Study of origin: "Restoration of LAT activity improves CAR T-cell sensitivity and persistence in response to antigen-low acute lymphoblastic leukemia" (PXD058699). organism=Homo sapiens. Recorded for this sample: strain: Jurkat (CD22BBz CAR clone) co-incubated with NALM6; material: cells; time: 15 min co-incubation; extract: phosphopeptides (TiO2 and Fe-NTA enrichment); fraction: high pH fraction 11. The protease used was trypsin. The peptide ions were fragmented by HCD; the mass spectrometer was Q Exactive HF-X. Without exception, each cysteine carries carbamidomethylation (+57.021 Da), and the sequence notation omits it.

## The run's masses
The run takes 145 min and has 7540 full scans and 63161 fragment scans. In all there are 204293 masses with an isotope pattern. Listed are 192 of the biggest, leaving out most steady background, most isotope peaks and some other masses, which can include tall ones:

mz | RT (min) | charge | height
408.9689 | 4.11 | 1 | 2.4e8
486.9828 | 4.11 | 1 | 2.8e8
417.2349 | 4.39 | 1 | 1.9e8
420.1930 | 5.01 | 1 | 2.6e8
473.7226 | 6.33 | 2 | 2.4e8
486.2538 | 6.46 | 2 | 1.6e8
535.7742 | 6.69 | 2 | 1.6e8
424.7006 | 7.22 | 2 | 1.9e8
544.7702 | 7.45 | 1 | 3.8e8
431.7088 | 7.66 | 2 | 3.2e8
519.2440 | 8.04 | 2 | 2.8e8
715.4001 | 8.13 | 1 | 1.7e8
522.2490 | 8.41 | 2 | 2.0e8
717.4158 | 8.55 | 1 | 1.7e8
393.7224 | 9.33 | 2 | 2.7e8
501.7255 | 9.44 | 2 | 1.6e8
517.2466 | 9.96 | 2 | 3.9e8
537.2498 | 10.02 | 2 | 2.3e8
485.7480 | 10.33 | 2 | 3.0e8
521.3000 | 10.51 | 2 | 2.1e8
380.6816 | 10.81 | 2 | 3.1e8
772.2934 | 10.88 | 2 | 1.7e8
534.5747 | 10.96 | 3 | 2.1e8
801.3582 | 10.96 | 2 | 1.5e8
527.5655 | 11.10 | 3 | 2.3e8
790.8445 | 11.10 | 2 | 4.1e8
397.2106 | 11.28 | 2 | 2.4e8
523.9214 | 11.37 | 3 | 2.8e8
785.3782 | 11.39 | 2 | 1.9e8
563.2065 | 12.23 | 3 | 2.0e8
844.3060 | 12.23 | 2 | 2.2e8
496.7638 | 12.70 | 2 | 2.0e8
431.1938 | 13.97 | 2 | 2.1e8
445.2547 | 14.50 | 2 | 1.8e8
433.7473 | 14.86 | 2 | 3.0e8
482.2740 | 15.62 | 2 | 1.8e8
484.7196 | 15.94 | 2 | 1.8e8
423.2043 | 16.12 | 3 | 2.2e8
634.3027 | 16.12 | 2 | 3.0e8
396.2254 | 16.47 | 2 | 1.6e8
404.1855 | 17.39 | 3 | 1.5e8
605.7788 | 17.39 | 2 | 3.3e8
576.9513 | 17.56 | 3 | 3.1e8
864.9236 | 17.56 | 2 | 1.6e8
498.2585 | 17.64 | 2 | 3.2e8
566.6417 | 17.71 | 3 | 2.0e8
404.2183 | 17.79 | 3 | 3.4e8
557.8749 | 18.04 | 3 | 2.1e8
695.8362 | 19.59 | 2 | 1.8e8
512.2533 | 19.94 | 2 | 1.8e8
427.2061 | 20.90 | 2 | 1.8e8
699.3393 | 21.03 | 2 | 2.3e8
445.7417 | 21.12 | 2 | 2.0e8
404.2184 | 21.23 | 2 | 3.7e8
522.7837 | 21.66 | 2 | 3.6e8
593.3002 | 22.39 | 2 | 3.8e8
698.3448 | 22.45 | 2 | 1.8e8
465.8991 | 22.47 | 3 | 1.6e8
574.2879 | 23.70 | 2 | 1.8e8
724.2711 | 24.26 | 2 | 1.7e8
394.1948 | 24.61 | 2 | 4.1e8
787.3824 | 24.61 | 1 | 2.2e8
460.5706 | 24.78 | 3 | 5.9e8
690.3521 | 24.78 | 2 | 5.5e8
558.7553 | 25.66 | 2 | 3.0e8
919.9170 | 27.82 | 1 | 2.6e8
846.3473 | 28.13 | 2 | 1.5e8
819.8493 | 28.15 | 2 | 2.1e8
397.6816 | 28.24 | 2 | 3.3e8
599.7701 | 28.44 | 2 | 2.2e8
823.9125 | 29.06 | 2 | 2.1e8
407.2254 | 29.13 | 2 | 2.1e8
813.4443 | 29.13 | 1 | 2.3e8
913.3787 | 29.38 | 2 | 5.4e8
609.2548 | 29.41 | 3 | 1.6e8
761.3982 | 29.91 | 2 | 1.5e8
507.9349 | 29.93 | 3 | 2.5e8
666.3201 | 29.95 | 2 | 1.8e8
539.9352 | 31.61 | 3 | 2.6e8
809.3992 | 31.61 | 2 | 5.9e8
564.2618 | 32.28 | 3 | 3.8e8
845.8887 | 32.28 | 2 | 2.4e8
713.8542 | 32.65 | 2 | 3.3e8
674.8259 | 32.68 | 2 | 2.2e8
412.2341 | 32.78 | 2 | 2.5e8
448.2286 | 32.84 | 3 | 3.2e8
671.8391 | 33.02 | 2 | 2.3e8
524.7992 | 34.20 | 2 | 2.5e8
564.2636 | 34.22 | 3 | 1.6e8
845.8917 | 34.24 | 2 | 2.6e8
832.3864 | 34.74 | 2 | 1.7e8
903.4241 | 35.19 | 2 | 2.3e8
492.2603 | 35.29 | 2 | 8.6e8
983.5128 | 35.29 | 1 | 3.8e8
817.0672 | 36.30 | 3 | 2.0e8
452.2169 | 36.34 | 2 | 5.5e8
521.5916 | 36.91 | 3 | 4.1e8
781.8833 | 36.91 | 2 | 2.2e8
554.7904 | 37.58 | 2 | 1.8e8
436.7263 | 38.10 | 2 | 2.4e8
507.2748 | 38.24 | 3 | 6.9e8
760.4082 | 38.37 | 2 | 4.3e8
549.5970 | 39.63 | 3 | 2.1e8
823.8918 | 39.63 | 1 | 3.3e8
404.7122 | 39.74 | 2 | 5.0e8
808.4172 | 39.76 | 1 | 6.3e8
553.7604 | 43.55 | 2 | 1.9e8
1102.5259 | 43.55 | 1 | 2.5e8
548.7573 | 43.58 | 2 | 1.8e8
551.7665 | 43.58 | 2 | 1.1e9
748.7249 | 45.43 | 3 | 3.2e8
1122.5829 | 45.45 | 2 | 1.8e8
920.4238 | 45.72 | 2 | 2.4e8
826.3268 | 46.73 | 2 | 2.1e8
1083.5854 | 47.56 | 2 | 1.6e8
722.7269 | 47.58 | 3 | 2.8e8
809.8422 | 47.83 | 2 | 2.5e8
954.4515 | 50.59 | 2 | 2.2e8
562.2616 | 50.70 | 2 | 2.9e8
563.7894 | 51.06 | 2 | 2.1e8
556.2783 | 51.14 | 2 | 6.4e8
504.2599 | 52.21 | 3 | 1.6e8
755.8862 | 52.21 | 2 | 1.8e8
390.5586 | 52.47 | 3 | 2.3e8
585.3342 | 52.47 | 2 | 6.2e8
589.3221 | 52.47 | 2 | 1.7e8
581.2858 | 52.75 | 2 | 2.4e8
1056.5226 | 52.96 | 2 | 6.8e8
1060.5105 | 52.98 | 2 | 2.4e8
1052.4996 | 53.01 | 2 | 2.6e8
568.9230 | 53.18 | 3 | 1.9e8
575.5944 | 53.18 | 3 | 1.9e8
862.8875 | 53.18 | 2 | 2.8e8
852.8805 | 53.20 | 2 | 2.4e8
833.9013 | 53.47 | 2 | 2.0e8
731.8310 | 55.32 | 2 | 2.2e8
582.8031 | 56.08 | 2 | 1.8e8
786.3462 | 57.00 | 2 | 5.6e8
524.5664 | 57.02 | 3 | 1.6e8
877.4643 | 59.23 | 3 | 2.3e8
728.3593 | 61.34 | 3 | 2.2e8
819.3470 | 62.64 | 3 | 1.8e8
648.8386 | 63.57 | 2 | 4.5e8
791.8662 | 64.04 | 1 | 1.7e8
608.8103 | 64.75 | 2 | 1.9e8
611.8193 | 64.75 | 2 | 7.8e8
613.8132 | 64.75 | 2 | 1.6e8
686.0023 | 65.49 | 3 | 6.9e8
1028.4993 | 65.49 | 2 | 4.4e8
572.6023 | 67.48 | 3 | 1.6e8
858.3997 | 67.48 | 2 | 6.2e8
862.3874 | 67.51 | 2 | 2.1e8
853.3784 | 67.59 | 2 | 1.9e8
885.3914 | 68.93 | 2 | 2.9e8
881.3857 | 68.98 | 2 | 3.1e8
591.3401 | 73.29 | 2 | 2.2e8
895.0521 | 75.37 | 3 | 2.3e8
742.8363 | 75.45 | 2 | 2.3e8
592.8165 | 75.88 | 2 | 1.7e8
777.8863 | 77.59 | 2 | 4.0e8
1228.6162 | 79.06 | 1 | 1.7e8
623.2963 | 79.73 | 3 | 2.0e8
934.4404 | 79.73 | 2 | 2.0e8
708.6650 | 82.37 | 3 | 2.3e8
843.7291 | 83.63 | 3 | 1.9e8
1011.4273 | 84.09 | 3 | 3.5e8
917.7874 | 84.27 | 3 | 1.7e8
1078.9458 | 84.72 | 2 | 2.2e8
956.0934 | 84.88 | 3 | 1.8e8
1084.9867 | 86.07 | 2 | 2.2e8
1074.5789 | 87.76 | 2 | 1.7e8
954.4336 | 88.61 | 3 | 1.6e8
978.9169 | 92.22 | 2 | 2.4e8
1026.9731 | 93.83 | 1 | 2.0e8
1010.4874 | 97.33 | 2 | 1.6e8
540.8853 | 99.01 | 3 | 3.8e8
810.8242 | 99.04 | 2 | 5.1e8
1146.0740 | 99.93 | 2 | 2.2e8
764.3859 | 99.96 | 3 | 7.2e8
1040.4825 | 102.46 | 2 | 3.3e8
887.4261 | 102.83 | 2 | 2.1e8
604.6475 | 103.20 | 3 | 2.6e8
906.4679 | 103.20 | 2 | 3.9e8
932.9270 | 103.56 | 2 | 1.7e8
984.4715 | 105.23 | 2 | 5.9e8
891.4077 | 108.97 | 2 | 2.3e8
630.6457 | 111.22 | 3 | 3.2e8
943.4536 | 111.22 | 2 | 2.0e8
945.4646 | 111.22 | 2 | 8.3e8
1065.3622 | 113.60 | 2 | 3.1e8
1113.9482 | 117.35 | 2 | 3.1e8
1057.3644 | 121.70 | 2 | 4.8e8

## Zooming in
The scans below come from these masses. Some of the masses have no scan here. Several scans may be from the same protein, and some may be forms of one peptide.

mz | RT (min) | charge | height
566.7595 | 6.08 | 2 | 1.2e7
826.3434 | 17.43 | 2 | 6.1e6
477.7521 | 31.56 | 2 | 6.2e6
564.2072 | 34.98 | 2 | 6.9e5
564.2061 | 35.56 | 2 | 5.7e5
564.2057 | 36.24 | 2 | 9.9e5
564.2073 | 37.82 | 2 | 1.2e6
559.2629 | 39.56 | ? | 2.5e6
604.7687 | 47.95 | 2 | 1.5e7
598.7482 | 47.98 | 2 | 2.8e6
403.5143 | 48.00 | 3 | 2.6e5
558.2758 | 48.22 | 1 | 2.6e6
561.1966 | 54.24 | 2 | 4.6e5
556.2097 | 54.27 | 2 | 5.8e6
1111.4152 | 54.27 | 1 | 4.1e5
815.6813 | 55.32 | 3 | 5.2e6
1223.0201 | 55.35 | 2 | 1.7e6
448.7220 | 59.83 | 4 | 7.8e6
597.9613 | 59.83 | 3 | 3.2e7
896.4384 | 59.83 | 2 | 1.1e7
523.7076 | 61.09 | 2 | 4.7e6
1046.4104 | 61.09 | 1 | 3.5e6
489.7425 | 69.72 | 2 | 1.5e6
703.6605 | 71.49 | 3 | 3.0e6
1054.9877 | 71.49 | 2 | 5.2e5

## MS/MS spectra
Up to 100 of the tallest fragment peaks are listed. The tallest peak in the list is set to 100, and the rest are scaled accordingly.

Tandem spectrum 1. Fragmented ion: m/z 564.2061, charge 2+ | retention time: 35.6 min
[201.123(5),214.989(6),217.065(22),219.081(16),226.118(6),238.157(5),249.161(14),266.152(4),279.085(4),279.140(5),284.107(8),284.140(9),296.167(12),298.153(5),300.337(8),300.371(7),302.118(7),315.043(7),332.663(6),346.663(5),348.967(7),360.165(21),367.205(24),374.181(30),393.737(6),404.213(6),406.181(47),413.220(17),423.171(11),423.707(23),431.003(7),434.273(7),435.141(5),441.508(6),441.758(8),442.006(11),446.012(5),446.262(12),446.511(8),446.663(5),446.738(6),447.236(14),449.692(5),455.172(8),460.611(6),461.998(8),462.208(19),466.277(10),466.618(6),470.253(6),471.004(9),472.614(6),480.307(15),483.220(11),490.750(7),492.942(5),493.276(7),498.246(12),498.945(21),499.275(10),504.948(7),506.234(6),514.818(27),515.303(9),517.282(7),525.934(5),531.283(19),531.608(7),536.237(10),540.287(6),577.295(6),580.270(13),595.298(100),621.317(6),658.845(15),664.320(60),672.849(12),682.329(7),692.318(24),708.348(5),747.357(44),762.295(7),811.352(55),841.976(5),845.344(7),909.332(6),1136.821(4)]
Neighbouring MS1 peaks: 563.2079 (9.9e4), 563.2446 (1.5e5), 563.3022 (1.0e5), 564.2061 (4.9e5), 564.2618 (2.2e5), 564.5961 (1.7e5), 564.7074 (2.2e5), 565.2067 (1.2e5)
Proposed peptide: SMM[Oxidation]S[Phospho]PMADR[Label:13C(6)] (0.99)
Peaks accounted for: 219.081 b2, 279.140 y2-NH3, 296.167 y2, 298.153 y5++, 302.118 b3-CH4SO, 332.663 y6-H3PO4++, 367.205 y3, 406.181 y7-H3PO4++, 423.171 y7-CH4SO++, 435.141 b4-H3PO4, 455.172 y7++, 498.246 y4, 577.295 y5-H2O, 595.298 y5, 664.320 y6-H3PO4, 762.295 y6, 811.352 y7-H3PO4, 909.332 y7

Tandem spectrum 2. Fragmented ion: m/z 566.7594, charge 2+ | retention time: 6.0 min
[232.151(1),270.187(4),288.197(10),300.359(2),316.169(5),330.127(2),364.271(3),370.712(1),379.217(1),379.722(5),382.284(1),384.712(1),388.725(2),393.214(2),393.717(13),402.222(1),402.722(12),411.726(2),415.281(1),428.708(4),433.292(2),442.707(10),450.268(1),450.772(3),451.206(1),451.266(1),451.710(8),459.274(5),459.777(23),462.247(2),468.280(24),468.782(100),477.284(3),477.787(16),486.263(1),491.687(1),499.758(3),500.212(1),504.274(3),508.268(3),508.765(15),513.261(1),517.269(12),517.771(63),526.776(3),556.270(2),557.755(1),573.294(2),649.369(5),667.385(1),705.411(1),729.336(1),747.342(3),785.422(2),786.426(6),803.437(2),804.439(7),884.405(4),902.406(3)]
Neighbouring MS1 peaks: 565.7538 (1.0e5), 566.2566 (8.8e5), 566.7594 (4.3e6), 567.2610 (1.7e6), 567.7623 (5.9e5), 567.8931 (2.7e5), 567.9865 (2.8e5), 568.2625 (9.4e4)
Proposed peptide: R[Label:13C(6)]S[Phospho]K[Label:2H(4)]S[Phospho]SEHK[Label:2H(4)] (0.80) or R[Label:13C(6)]S[Phospho]K[Label:2H(4)]SS[Phospho]EHK[Label:2H(4)] (0.10)
Peaks accounted for (first sequence): 232.151 b2-H3PO4, 270.187 y2-H2O, 288.197 y2, 330.127 b2, 364.271 b3-H3PO4, 442.707 b7-H3PO4++, 462.247 b3, 486.263 y4-H2O, 504.274 y4, 517.771 prec-H3PO4++, 557.755 prec-H2O++, 573.294 y5-H3PO4, 705.411 y6-H3PO4, 747.342 b6-H3PO4, 884.405 b7-H3PO4

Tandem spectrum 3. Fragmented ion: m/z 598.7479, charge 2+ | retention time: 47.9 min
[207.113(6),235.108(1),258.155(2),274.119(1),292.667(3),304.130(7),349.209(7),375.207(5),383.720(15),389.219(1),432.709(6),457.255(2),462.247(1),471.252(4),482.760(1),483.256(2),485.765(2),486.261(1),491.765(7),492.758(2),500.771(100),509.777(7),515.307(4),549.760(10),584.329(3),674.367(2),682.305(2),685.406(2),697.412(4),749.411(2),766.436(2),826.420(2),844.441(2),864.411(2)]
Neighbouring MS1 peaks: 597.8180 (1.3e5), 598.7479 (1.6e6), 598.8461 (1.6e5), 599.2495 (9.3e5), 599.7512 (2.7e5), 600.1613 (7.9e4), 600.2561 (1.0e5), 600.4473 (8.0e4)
Proposed peptide: SFS[Phospho]IS[Phospho]PSRR (0.98)
Peaks accounted for: 207.113 a2, 235.108 b2, 258.155 y4++, 292.667 y5-H3PO4++, 304.130 b3-H3PO4, 349.209 y6-H3PO4++, 432.709 y7-H3PO4++, 515.307 y4, 549.760 prec-H3PO4++, 584.329 y5-H3PO4, 682.305 y5, 697.412 y6-H3PO4, 864.411 y7-H3PO4

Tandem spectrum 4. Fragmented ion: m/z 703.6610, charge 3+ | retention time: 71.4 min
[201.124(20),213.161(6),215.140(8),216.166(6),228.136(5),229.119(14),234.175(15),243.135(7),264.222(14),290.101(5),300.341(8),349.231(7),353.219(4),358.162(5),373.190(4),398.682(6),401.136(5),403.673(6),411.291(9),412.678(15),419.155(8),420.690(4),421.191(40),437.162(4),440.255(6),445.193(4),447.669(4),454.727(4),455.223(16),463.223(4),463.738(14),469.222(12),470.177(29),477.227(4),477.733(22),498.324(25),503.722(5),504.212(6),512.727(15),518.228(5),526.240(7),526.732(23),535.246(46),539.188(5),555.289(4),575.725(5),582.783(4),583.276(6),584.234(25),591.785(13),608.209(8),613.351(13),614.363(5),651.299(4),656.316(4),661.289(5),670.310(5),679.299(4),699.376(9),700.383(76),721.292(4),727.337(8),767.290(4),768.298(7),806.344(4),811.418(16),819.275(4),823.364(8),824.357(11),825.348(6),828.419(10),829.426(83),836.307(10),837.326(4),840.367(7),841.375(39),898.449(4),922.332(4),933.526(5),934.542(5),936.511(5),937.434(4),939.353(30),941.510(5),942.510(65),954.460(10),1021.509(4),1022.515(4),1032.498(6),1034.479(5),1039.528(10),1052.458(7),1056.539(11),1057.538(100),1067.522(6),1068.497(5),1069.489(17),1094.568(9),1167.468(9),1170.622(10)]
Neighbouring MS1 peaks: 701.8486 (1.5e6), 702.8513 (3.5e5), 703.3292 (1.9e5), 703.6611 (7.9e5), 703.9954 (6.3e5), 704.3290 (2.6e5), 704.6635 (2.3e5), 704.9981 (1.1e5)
Proposed peptide: TK[Label:2H(4)]S[Phospho]HDDGNIDLESDSFLK[Label:2H(4)] (0.95)
Peaks accounted for: 201.124 internal ID-CO, 215.140 internal LE-CO, 216.166 b2-H2O, 228.136 internal NI, 229.119 internal ID, 234.175 b2, 243.135 internal LE, 264.222 y2, 290.101 internal SDS, 358.162 internal DLE, 411.291 y3, 421.191 b8-H3PO4++, 440.255 b4-H3PO4, 445.193 internal DLES, 463.223 internal DSFL, 470.177 b8++, 477.733 b9-H3PO4++, 498.324 y4, 535.246 b10-H3PO4++, 555.289 b5-H3PO4, 575.725 b10-NH3++, 584.234 b10++, 591.785 b11-H3PO4++, 613.351 y5, 656.316 b12-H3PO4++, 670.310 b6-H3PO4, 700.383 y6, 727.337 b7-H3PO4, 811.418 y7-H2O, 829.426 y7, 841.375 b8-H3PO4, 922.332 b8-NH3, 939.353 b8, 942.510 y8, 954.460 b9-H3PO4, 1039.528 y9-H2O, 1057.538 y9, 1069.489 b10-H3PO4, 1167.468 b10, 1170.622 y10

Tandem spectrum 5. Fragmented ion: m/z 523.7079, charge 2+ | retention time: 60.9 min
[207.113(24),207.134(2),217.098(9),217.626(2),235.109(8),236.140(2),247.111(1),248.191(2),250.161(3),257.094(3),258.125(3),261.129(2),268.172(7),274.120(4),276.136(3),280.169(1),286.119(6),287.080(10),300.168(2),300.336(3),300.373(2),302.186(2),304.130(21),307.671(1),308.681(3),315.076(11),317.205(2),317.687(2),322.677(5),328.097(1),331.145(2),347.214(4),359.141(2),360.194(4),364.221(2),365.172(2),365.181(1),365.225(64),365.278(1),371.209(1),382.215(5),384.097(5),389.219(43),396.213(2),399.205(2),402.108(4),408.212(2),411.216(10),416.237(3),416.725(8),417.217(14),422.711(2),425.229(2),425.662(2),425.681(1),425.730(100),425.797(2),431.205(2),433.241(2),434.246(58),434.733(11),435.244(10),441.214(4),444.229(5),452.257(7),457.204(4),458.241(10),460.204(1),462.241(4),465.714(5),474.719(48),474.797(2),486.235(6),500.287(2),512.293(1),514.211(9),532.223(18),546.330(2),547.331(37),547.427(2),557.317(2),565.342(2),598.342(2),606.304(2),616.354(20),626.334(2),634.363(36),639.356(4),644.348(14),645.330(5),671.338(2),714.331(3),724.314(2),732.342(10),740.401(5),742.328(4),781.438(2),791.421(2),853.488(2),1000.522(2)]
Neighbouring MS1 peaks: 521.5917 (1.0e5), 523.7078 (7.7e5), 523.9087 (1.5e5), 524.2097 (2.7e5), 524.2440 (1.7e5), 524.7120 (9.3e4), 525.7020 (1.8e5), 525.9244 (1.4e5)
Proposed peptide: S[Phospho]FSIS[Phospho]PSR[Label:13C(6)] (0.98)
Peaks accounted for: 207.113 internal FS-CO, 217.098 b2-H3PO4, 217.626 y4-H3PO4++, 235.109 internal FS, 250.161 y2-H2O, 268.172 y2, 287.080 a2, 304.130 b3-H3PO4, 315.076 b2, 317.687 y6-H3PO4++, 347.214 y3-H2O, 365.225 y3, 384.097 b3-H2O, 402.108 b3, 417.217 b4-H3PO4, 431.205 y7-H2O++, 434.246 y4-H3PO4, 474.719 prec-H3PO4++, 514.211 y4-H2O, 532.223 y4, 547.331 y5-H3PO4, 634.363 y6-H3PO4, 714.331 y6-H2O, 732.342 y6, 781.438 y7-H3PO4

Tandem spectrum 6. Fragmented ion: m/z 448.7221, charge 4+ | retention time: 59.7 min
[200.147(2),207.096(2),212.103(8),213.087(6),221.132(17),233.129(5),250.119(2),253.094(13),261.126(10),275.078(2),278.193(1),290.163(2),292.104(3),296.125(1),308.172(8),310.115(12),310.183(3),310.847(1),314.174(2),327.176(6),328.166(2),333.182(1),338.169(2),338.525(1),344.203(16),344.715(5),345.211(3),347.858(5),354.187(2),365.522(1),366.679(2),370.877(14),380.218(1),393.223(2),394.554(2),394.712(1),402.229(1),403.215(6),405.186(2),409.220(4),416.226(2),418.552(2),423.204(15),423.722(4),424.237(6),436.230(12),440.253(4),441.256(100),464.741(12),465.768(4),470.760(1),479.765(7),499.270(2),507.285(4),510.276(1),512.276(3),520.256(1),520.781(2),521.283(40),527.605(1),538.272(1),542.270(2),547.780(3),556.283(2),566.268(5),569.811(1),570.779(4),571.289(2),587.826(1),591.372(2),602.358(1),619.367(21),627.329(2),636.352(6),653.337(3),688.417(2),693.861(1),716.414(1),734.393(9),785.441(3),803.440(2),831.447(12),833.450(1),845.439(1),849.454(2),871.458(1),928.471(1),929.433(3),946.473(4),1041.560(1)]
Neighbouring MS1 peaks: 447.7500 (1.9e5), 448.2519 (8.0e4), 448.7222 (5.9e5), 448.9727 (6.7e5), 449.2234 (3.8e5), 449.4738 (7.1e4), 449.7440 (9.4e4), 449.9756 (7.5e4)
Proposed peptide: LGHDPYR[Label:13C(6)]LT[Phospho]PDPYR[Label:13C(6)] (0.99)
Peaks accounted for: 212.103 b4++, 213.087 internal DP, 221.132 y3++, 233.129 internal PY-CO, 253.094 internal HD, 261.126 internal PY, 290.163 b3-H2O, 308.172 b3, 310.115 internal GHD, 327.176 y5++, 344.203 y2, 405.186 b4-H2O, 423.204 b4, 441.256 y3, 470.760 b8-H2O++, 479.765 b8++, 520.256 b5, 521.283 b9-H3PO4++, 538.272 y4-H2O, 556.283 y4, 569.811 b10-H3PO4++, 587.826 y9-H3PO4++, 627.329 b11-H3PO4++, 636.352 y10-H3PO4++, 653.337 y5, 693.861 y11-H3PO4++, 845.439 b7, 849.454 y7-H3PO4, 929.433 y7-H2O, 1041.560 b9-H3PO4

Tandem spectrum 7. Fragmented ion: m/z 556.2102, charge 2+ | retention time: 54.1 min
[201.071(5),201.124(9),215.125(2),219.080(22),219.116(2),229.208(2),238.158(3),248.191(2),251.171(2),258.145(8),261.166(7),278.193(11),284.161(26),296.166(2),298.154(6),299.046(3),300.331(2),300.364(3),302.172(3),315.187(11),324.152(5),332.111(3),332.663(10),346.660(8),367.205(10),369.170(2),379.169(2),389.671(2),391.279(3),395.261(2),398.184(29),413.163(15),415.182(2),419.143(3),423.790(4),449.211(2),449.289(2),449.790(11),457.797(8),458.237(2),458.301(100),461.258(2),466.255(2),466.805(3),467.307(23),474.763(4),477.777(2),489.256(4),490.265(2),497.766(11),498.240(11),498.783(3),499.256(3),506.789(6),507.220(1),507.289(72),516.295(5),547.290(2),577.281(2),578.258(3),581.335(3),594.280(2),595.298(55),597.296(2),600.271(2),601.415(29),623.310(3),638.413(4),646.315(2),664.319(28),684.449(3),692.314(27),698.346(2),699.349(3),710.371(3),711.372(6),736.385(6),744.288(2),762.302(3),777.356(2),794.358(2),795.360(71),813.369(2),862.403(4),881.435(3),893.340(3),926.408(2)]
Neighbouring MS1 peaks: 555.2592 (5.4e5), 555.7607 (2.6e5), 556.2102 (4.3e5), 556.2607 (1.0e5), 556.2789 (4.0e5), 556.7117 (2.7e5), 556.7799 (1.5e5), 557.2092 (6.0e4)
Compared with scan 1, the neutral mass is about 15.99 Da lighter. The peaks in common include that scan's b2, y2, y3, y4, y5, y5++ and y6. Shifted by that mass: scan 1's y7 to 893.340.
Proposed peptide: SMMS[Phospho]PMADR[Label:13C(6)] (0.99)
Peaks accounted for: 201.071 b2-H2O, 219.080 b2, 296.166 y2, 298.154 y5++, 332.111 b3-H2O, 332.663 y6-H3PO4++, 367.205 y3, 398.184 y7-H3PO4++, 419.143 b4-H3PO4, 498.240 y4, 507.220 prec-H3PO4++, 577.281 y5-H2O, 595.298 y5, 664.319 y6-H3PO4, 744.288 y6-H2O, 762.302 y6, 795.360 y7-H3PO4, 893.340 y7, 926.408 y8-H3PO4

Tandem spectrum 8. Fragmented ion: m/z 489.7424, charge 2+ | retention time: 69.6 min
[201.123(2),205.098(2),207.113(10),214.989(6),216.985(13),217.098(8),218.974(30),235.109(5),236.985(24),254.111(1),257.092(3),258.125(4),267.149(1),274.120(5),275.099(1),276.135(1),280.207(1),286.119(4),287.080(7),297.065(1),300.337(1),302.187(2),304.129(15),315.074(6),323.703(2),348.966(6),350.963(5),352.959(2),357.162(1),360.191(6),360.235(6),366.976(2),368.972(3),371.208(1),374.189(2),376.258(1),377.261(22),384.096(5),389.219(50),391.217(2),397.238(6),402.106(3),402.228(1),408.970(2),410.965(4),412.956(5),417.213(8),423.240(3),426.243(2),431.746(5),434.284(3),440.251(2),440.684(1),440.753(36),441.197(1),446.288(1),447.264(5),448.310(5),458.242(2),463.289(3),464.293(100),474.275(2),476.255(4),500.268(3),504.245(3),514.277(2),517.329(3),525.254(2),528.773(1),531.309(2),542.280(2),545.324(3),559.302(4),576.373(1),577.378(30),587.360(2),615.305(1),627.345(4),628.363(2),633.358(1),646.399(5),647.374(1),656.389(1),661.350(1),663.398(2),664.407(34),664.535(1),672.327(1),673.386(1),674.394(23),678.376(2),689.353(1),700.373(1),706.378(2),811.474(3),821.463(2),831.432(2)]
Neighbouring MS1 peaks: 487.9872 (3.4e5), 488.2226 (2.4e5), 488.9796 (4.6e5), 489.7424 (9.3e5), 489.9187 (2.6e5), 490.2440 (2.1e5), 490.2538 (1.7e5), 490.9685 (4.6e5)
Proposed peptide: S[Phospho]FSISPVR[Label:13C(6)] (0.99)
Peaks accounted for: 201.123 internal SI, 207.113 internal FS-CO, 217.098 b2-H3PO4, 235.109 internal FS, 280.207 y2, 287.080 a2, 297.065 b2-H2O, 304.129 b3-H3PO4, 315.074 b2, 323.703 y6-H2O++, 360.235 y3-NH3, 377.261 y3, 384.096 b3-H2O, 397.238 y7-H2O++, 402.106 b3, 417.213 b4-H3PO4, 440.753 prec-H3PO4++, 447.264 y4-NH3, 464.293 y4, 504.245 b5-H3PO4, 577.378 y5, 646.399 y6-H2O, 647.374 y6-NH3, 664.407 y6, 700.373 b7-H3PO4, 811.474 y7

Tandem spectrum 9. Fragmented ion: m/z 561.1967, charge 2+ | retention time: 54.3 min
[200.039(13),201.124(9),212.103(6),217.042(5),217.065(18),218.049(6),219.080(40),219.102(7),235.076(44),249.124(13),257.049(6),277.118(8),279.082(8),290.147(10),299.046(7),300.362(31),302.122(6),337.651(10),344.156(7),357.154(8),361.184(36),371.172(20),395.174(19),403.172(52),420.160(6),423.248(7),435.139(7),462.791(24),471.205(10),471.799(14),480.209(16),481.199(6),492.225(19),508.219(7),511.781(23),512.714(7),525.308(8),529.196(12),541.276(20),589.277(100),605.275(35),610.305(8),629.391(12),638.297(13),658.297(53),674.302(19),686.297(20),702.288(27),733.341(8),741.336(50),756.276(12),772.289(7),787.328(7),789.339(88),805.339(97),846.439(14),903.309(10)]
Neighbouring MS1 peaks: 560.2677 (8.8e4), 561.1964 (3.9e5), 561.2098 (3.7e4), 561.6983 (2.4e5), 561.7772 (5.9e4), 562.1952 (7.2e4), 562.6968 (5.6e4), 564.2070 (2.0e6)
Relative to scan 1, this peptide measures about 6.02 Da lighter. Shifted by that mass: that scan's y2 to 290.147, y3 to 361.184, y4 to 492.225, y5 to 589.277, y6 to 756.276.
Proposed peptide: SM[Oxidation]MS[Phospho]PMADR (0.85) or SMM[Oxidation]S[Phospho]PMADR (0.15)
Peaks accounted for (first sequence): 217.065 b2-H2O, 235.076 b2, 290.147 y2, 344.156 y3-NH3, 361.184 y3, 395.174 y7-H3PO4++, 435.139 b4-H3PO4, 492.225 y4, 529.196 prec-CH4SO++, 589.277 y5, 658.297 y6-H3PO4, 756.276 y6, 789.339 y7-H3PO4

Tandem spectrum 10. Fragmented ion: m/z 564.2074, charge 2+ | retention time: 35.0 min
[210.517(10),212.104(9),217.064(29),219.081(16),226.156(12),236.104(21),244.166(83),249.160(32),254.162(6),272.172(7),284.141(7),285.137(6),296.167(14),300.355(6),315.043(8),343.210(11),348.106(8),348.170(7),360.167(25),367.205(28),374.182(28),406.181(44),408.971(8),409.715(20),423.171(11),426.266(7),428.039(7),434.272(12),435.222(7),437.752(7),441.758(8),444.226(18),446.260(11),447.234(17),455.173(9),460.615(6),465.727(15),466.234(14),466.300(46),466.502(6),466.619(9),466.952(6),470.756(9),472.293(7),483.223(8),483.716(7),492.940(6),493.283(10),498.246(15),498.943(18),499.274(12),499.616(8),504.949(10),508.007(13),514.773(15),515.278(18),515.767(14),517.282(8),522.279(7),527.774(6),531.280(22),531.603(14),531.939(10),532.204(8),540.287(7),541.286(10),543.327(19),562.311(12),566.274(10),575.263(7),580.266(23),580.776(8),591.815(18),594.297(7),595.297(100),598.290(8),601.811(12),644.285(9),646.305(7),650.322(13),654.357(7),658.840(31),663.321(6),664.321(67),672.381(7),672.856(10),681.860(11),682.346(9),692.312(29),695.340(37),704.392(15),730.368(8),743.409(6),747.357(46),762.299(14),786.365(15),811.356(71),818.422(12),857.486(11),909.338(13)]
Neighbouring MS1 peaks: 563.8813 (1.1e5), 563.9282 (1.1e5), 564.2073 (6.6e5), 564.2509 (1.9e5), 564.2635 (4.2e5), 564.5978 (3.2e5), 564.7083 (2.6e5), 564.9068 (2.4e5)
Same precursor as scan 1. Recurring here: scan 1's b2, y2, y3, y4, y5, y6, y7 and y7++.
Proposed peptide: SMM[Oxidation]S[Phospho]PMADR[Label:13C(6)] (0.99)
Peaks accounted for: 219.081 b2, 296.167 y2, 348.106 b3-H2O, 367.205 y3, 406.181 y7-H3PO4++, 423.171 y7-CH4SO++, 455.173 y7++, 498.246 y4, 595.297 y5, 664.321 y6-H3PO4, 762.299 y6, 811.356 y7-H3PO4, 909.338 y7

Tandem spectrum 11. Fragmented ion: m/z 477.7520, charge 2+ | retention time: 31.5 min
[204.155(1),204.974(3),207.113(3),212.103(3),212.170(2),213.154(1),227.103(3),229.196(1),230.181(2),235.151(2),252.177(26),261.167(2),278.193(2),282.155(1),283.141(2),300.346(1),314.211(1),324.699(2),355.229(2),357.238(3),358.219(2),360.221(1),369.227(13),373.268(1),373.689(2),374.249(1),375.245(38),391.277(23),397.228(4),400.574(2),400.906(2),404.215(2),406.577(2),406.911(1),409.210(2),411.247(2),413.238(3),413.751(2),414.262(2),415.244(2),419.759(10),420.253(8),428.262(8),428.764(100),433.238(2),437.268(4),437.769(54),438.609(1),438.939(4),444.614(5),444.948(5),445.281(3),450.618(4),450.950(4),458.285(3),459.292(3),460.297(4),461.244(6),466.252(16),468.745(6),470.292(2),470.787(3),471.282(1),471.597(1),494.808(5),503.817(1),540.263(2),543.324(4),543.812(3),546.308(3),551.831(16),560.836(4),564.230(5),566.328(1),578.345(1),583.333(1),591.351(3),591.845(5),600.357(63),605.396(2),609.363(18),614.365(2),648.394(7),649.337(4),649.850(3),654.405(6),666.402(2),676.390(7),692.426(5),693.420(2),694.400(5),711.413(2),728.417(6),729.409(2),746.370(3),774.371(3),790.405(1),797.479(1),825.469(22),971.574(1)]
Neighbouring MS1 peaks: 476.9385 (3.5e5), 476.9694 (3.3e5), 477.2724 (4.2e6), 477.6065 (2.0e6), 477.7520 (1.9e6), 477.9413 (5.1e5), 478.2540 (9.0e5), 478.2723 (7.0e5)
Proposed peptide: FSR[Label:13C(6)]S[Phospho]PIR[Label:13C(6)] (0.80)
Peaks accounted for: 207.113 a2, 282.155 b5-H3PO4++, 355.229 y6-H3PO4++, 369.227 a3, 373.268 y3-H2O, 374.249 y3-NH3, 391.277 y3, 397.228 b3, 404.215 y6++, 428.764 prec-H3PO4++, 460.297 y4-H3PO4, 466.252 b4-H3PO4, 468.745 prec-H2O++, 540.263 y4-H2O, 564.230 b4, 676.390 b6-H3PO4, 746.370 a6, 774.371 b6, 790.405 y6-NH3

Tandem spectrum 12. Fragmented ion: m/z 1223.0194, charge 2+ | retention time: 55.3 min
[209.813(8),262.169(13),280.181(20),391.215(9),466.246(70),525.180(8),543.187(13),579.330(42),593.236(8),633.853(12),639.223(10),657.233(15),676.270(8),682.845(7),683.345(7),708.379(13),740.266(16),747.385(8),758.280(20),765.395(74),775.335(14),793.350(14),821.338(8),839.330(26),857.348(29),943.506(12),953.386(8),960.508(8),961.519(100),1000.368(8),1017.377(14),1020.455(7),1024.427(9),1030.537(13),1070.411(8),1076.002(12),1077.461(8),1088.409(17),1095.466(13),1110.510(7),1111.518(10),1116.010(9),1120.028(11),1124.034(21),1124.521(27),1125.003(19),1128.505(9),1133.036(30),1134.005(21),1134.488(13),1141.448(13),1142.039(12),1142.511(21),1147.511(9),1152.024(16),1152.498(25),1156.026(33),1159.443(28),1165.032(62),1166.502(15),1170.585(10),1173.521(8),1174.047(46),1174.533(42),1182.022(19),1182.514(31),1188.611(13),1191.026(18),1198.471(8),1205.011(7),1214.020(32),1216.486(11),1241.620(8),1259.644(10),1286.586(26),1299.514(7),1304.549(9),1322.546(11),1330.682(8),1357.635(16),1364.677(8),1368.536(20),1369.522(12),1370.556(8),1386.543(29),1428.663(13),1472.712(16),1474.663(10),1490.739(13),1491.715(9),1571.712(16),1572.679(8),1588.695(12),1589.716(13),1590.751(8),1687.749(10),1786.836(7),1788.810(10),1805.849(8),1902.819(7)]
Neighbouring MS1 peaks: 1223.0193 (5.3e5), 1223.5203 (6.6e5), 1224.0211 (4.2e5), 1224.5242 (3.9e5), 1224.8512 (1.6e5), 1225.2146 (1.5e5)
Proposed peptide: EM[Oxidation]EHNTVCAAGTS[Phospho]PVGEIGEEK[Label:2H(4)] (0.99)
Peaks accounted for: 262.169 y2-H2O, 280.181 y2, 391.215 y3-H2O, 466.246 y4, 525.180 b4-H2O, 543.187 b4, 579.330 y5, 593.236 b5-CH4SO, 639.223 b5-H2O, 657.233 b5, 708.379 y6, 740.266 b6-H2O, 747.385 y7-H2O, 758.280 b6, 765.395 y7, 793.350 b7-CH4SO, 839.330 b7-H2O, 857.348 b7, 943.506 y9-H2O, 953.386 b8-CH4SO, 961.519 y9, 1000.368 b8-NH3, 1017.377 b8, 1020.455 y19++, 1030.537 y10-H3PO4, 1070.411 b9-H2O, 1088.409 b9, 1110.510 y10-H2O, 1128.505 y10, 1141.448 b10-H2O, 1159.443 b10, 1174.047 prec-H3PO4++, 1188.611 y12-H3PO4, 1191.026 prec-CH4SO++, 1198.471 b11-H2O, 1214.020 prec-H2O++, 1216.486 b11, 1259.644 y13-H3PO4, 1286.586 y12, 1299.514 b12-H2O, 1330.682 y14-H3PO4, 1357.635 y13, 1386.543 b13-H3PO4, 1428.663 y14, 1588.695 y15, 1687.749 y16, 1788.810 y17

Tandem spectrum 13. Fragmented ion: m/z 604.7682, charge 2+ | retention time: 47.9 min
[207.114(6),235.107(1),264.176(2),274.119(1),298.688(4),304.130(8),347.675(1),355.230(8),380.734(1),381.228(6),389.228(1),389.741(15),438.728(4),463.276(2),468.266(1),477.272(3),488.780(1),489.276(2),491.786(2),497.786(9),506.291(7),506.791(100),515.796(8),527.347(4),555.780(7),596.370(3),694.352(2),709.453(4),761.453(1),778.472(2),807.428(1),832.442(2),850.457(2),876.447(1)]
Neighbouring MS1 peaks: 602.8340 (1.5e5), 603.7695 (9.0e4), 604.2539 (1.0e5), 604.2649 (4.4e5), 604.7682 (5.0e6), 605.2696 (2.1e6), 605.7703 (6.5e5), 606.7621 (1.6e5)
Compared with scan 3, this peptide measures about 12.04 Da heavier. The peaks in common include scan 3's b2. Moved by the same mass, divided by the ion's charge: scan 3's y4 to 527.347, y4++ to 264.176, y5 to 694.352.
Proposed peptide: SFS[Phospho]IS[Phospho]PSR[Label:13C(6)]R[Label:13C(6)] (0.98)
Peaks accounted for: 207.114 a2, 235.107 b2, 264.176 y4++, 298.688 y5-H3PO4++, 304.130 b3-H3PO4, 347.675 y5++, 355.230 y6-H3PO4++, 438.728 y7-H3PO4++, 527.347 y4, 555.780 prec-H3PO4++, 596.370 y5-H3PO4, 694.352 y5, 709.453 y6-H3PO4, 807.428 y6, 876.447 y7-H3PO4

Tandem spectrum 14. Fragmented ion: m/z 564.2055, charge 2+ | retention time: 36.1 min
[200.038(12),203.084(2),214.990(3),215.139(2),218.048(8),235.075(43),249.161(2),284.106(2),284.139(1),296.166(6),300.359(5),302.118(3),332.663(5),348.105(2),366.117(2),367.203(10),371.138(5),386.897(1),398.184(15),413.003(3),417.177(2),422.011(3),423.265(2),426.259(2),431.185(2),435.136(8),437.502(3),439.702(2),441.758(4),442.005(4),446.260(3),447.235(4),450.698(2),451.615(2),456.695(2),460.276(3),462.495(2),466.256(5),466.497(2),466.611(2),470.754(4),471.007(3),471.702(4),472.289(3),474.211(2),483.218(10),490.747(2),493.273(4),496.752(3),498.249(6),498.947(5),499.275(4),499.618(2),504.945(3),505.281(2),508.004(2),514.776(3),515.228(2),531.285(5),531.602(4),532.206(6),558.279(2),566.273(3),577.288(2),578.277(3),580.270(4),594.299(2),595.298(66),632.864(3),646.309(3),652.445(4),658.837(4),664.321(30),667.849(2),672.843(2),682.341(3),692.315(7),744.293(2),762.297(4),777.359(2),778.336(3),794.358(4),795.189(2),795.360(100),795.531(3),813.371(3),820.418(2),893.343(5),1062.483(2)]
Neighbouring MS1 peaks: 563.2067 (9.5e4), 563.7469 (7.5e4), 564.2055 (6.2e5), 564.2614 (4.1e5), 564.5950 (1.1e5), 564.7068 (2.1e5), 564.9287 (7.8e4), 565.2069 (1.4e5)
Same precursor as scan 1. A modification may sit on another residue here, which would move the fragments between the two sites. Shared peaks include that scan's y2, y3, y4, y5 and y6.
Proposed peptide: SM[Oxidation]MS[Phospho]PMADR[Label:13C(6)] (0.99)
Peaks accounted for: 203.084 internal MA, 235.075 b2, 296.166 y2, 302.118 b3-CH4SO, 332.663 y6-H3PO4++, 348.105 b3-H2O, 366.117 b3, 367.203 y3, 398.184 y7-H3PO4++, 435.136 b4-H3PO4, 471.702 y8-H3PO4++, 498.249 y4, 532.206 prec-CH4SO++, 577.288 y5-H2O, 578.277 y5-NH3, 595.298 y5, 664.321 y6-H3PO4, 744.293 y6-H2O, 762.297 y6, 795.360 y7-H3PO4, 893.343 y7

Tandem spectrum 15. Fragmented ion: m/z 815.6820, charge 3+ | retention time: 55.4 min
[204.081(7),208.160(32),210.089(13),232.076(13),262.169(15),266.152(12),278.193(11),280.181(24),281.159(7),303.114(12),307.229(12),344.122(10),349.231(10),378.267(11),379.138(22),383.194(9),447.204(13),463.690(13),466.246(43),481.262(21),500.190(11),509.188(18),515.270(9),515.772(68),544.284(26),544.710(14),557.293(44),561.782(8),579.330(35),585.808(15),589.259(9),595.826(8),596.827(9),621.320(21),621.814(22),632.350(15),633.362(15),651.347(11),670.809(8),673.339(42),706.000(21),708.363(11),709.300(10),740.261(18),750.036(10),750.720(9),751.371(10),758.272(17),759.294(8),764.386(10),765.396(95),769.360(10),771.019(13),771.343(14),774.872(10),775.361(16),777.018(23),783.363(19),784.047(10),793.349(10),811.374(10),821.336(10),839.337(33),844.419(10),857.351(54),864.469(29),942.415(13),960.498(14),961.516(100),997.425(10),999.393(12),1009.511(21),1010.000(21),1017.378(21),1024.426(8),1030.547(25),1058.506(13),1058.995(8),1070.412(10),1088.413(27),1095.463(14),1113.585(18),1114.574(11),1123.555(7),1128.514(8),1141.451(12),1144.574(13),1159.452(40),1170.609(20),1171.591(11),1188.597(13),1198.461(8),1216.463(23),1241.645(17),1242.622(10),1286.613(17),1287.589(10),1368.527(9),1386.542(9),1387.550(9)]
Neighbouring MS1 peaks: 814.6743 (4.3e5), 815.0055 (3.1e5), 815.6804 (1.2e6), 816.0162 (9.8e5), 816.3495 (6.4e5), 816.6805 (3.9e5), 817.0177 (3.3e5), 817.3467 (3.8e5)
Same neutral mass as scan 12, in a different charge state and at about the same time. Recurring here: scan 12's b11, y2, y4, y5, y6, y7, y9 and y10.
Proposed peptide: EM[Oxidation]EHNTVCAAGTS[Phospho]PVGEIGEEK[Label:2H(4)] (0.99)
Peaks accounted for: 204.081 internal CA-CO, 232.076 internal CA, 262.169 y2-H2O, 280.181 y2, 281.159 y5-H2O++, 303.114 internal CAA, 383.194 y7++, 466.246 y4, 481.262 y9++, 500.190 b8-H2O++, 509.188 b8++, 515.772 y10-H3PO4++, 544.710 b9++, 579.330 y5, 670.809 y13-NH3++, 708.363 y6, 740.261 b6-H2O, 758.272 b6, 765.396 y7, 793.349 b7-CH4SO, 839.337 b7-H2O, 857.351 b7, 864.469 y8, 961.516 y9, 1017.378 b8, 1030.547 y10-H3PO4, 1070.412 b9-H2O, 1088.413 b9, 1128.514 y10, 1141.451 b10-H2O, 1159.452 b10, 1188.597 y12-H3PO4, 1198.461 b11-H2O, 1216.463 b11, 1386.542 b13-H3PO4, 1387.550 b13-H3PO4 13C

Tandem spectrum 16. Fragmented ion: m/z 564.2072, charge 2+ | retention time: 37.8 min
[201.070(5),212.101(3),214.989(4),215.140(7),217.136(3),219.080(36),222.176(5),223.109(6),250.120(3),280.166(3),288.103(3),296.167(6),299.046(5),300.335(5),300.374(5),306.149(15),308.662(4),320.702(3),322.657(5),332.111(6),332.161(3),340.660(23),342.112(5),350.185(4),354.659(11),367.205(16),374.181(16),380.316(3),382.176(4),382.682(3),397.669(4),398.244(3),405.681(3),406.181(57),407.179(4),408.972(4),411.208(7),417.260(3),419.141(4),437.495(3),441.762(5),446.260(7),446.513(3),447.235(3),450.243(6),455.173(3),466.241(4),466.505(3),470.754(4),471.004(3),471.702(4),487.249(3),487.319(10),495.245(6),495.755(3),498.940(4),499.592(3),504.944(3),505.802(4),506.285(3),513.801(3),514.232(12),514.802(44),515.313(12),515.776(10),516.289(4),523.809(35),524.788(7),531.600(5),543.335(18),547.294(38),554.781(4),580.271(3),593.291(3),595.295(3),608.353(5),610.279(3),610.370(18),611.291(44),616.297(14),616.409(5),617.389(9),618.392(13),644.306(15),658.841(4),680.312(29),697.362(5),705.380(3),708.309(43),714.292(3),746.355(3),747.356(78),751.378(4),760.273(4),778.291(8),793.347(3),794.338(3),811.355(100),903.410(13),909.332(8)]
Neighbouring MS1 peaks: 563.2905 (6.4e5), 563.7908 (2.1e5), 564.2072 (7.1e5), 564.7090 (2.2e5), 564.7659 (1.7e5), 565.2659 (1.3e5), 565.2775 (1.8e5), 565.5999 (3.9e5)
The same precursor as scan 10, but 3 min later. A modification may sit on another residue here, which would move the fragments between the two sites. The peaks in common include that scan's b2, y2, y3, y7 and y7++.
Proposed peptide: SMMS[Phospho]PM[Oxidation]ADR[Label:13C(6)] (0.99)
Peaks accounted for: 201.070 b2-H2O, 219.080 b2, 296.167 y2, 306.149 y5++, 332.111 b3-H2O, 340.660 y6-H3PO4++, 367.205 y3, 406.181 y7-H3PO4++, 419.141 b4-H3PO4, 450.243 y4-CH4SO, 455.173 y7++, 471.702 y8-H3PO4++, 514.232 y4, 547.294 y5-CH4SO, 593.291 y5-H2O, 611.291 y5, 680.312 y6-H3PO4, 714.292 y6-CH4SO, 760.273 y6-H2O, 778.291 y6, 811.355 y7-H3PO4, 909.332 y7

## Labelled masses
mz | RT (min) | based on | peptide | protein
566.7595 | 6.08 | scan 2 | R[Label:13C(6)]S[Phospho]K[Label:2H(4)]S[Phospho]SEHK[Label:2H(4)] (site uncertain) | SON
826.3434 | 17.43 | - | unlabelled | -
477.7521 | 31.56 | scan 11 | FSR[Label:13C(6)]S[Phospho]PIR[Label:13C(6)] (uncertain) | SON, if the peptide is right
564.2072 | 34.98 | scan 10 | SMM[Oxidation]S[Phospho]PMADR[Label:13C(6)] | SON
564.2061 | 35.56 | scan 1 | SMM[Oxidation]S[Phospho]PMADR[Label:13C(6)] | SON
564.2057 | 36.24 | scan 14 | SM[Oxidation]MS[Phospho]PMADR[Label:13C(6)] | SON
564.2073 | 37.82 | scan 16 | SMMS[Phospho]PM[Oxidation]ADR[Label:13C(6)] | SON
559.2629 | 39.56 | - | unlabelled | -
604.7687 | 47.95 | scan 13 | SFS[Phospho]IS[Phospho]PSR[Label:13C(6)]R[Label:13C(6)] | SON
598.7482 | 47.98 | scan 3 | SFS[Phospho]IS[Phospho]PSRR | SON
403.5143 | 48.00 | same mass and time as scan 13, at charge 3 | SFS[Phospho]IS[Phospho]PSR[Label:13C(6)]R[Label:13C(6)] | SON
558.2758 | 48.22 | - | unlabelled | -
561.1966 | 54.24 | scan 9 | SM[Oxidation]MS[Phospho]PMADR (site uncertain) | SON
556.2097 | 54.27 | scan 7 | SMMS[Phospho]PMADR[Label:13C(6)] | SON
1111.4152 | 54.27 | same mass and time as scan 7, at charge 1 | SMMS[Phospho]PMADR[Label:13C(6)] | SON
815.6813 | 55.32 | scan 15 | EM[Oxidation]EHNTVCAAGTS[Phospho]PVGEIGEEK[Label:2H(4)] | SON
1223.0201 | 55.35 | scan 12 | EM[Oxidation]EHNTVCAAGTS[Phospho]PVGEIGEEK[Label:2H(4)] | SON
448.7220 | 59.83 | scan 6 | LGHDPYR[Label:13C(6)]LT[Phospho]PDPYR[Label:13C(6)] | SON
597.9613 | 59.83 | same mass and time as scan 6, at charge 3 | LGHDPYR[Label:13C(6)]LT[Phospho]PDPYR[Label:13C(6)] | SON
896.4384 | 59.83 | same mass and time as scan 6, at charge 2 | LGHDPYR[Label:13C(6)]LT[Phospho]PDPYR[Label:13C(6)] | SON
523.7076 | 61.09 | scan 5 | S[Phospho]FSIS[Phospho]PSR[Label:13C(6)] | SON
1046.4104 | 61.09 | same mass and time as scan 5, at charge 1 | S[Phospho]FSIS[Phospho]PSR[Label:13C(6)] | SON
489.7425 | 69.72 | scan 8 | S[Phospho]FSISPVR[Label:13C(6)] | SON
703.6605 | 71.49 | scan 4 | TK[Label:2H(4)]S[Phospho]HDDGNIDLESDSFLK[Label:2H(4)] | SON
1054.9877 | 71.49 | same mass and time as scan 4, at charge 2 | TK[Label:2H(4)]S[Phospho]HDDGNIDLESDSFLK[Label:2H(4)] | SON

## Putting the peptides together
- Scans 1, 2, 3, 4, 5, 6, 7, 8, 9, 10, 12, 13, 14, 15 and 16: 8 peptides of Protein SON (SON, P18583). These scans cover residues 140-157, 951-964, 1073-1081, 1544-1565, 1828-1835, 1948-1956 and 2009-2016 of its 2426 residues. Scan 11 may belong here too.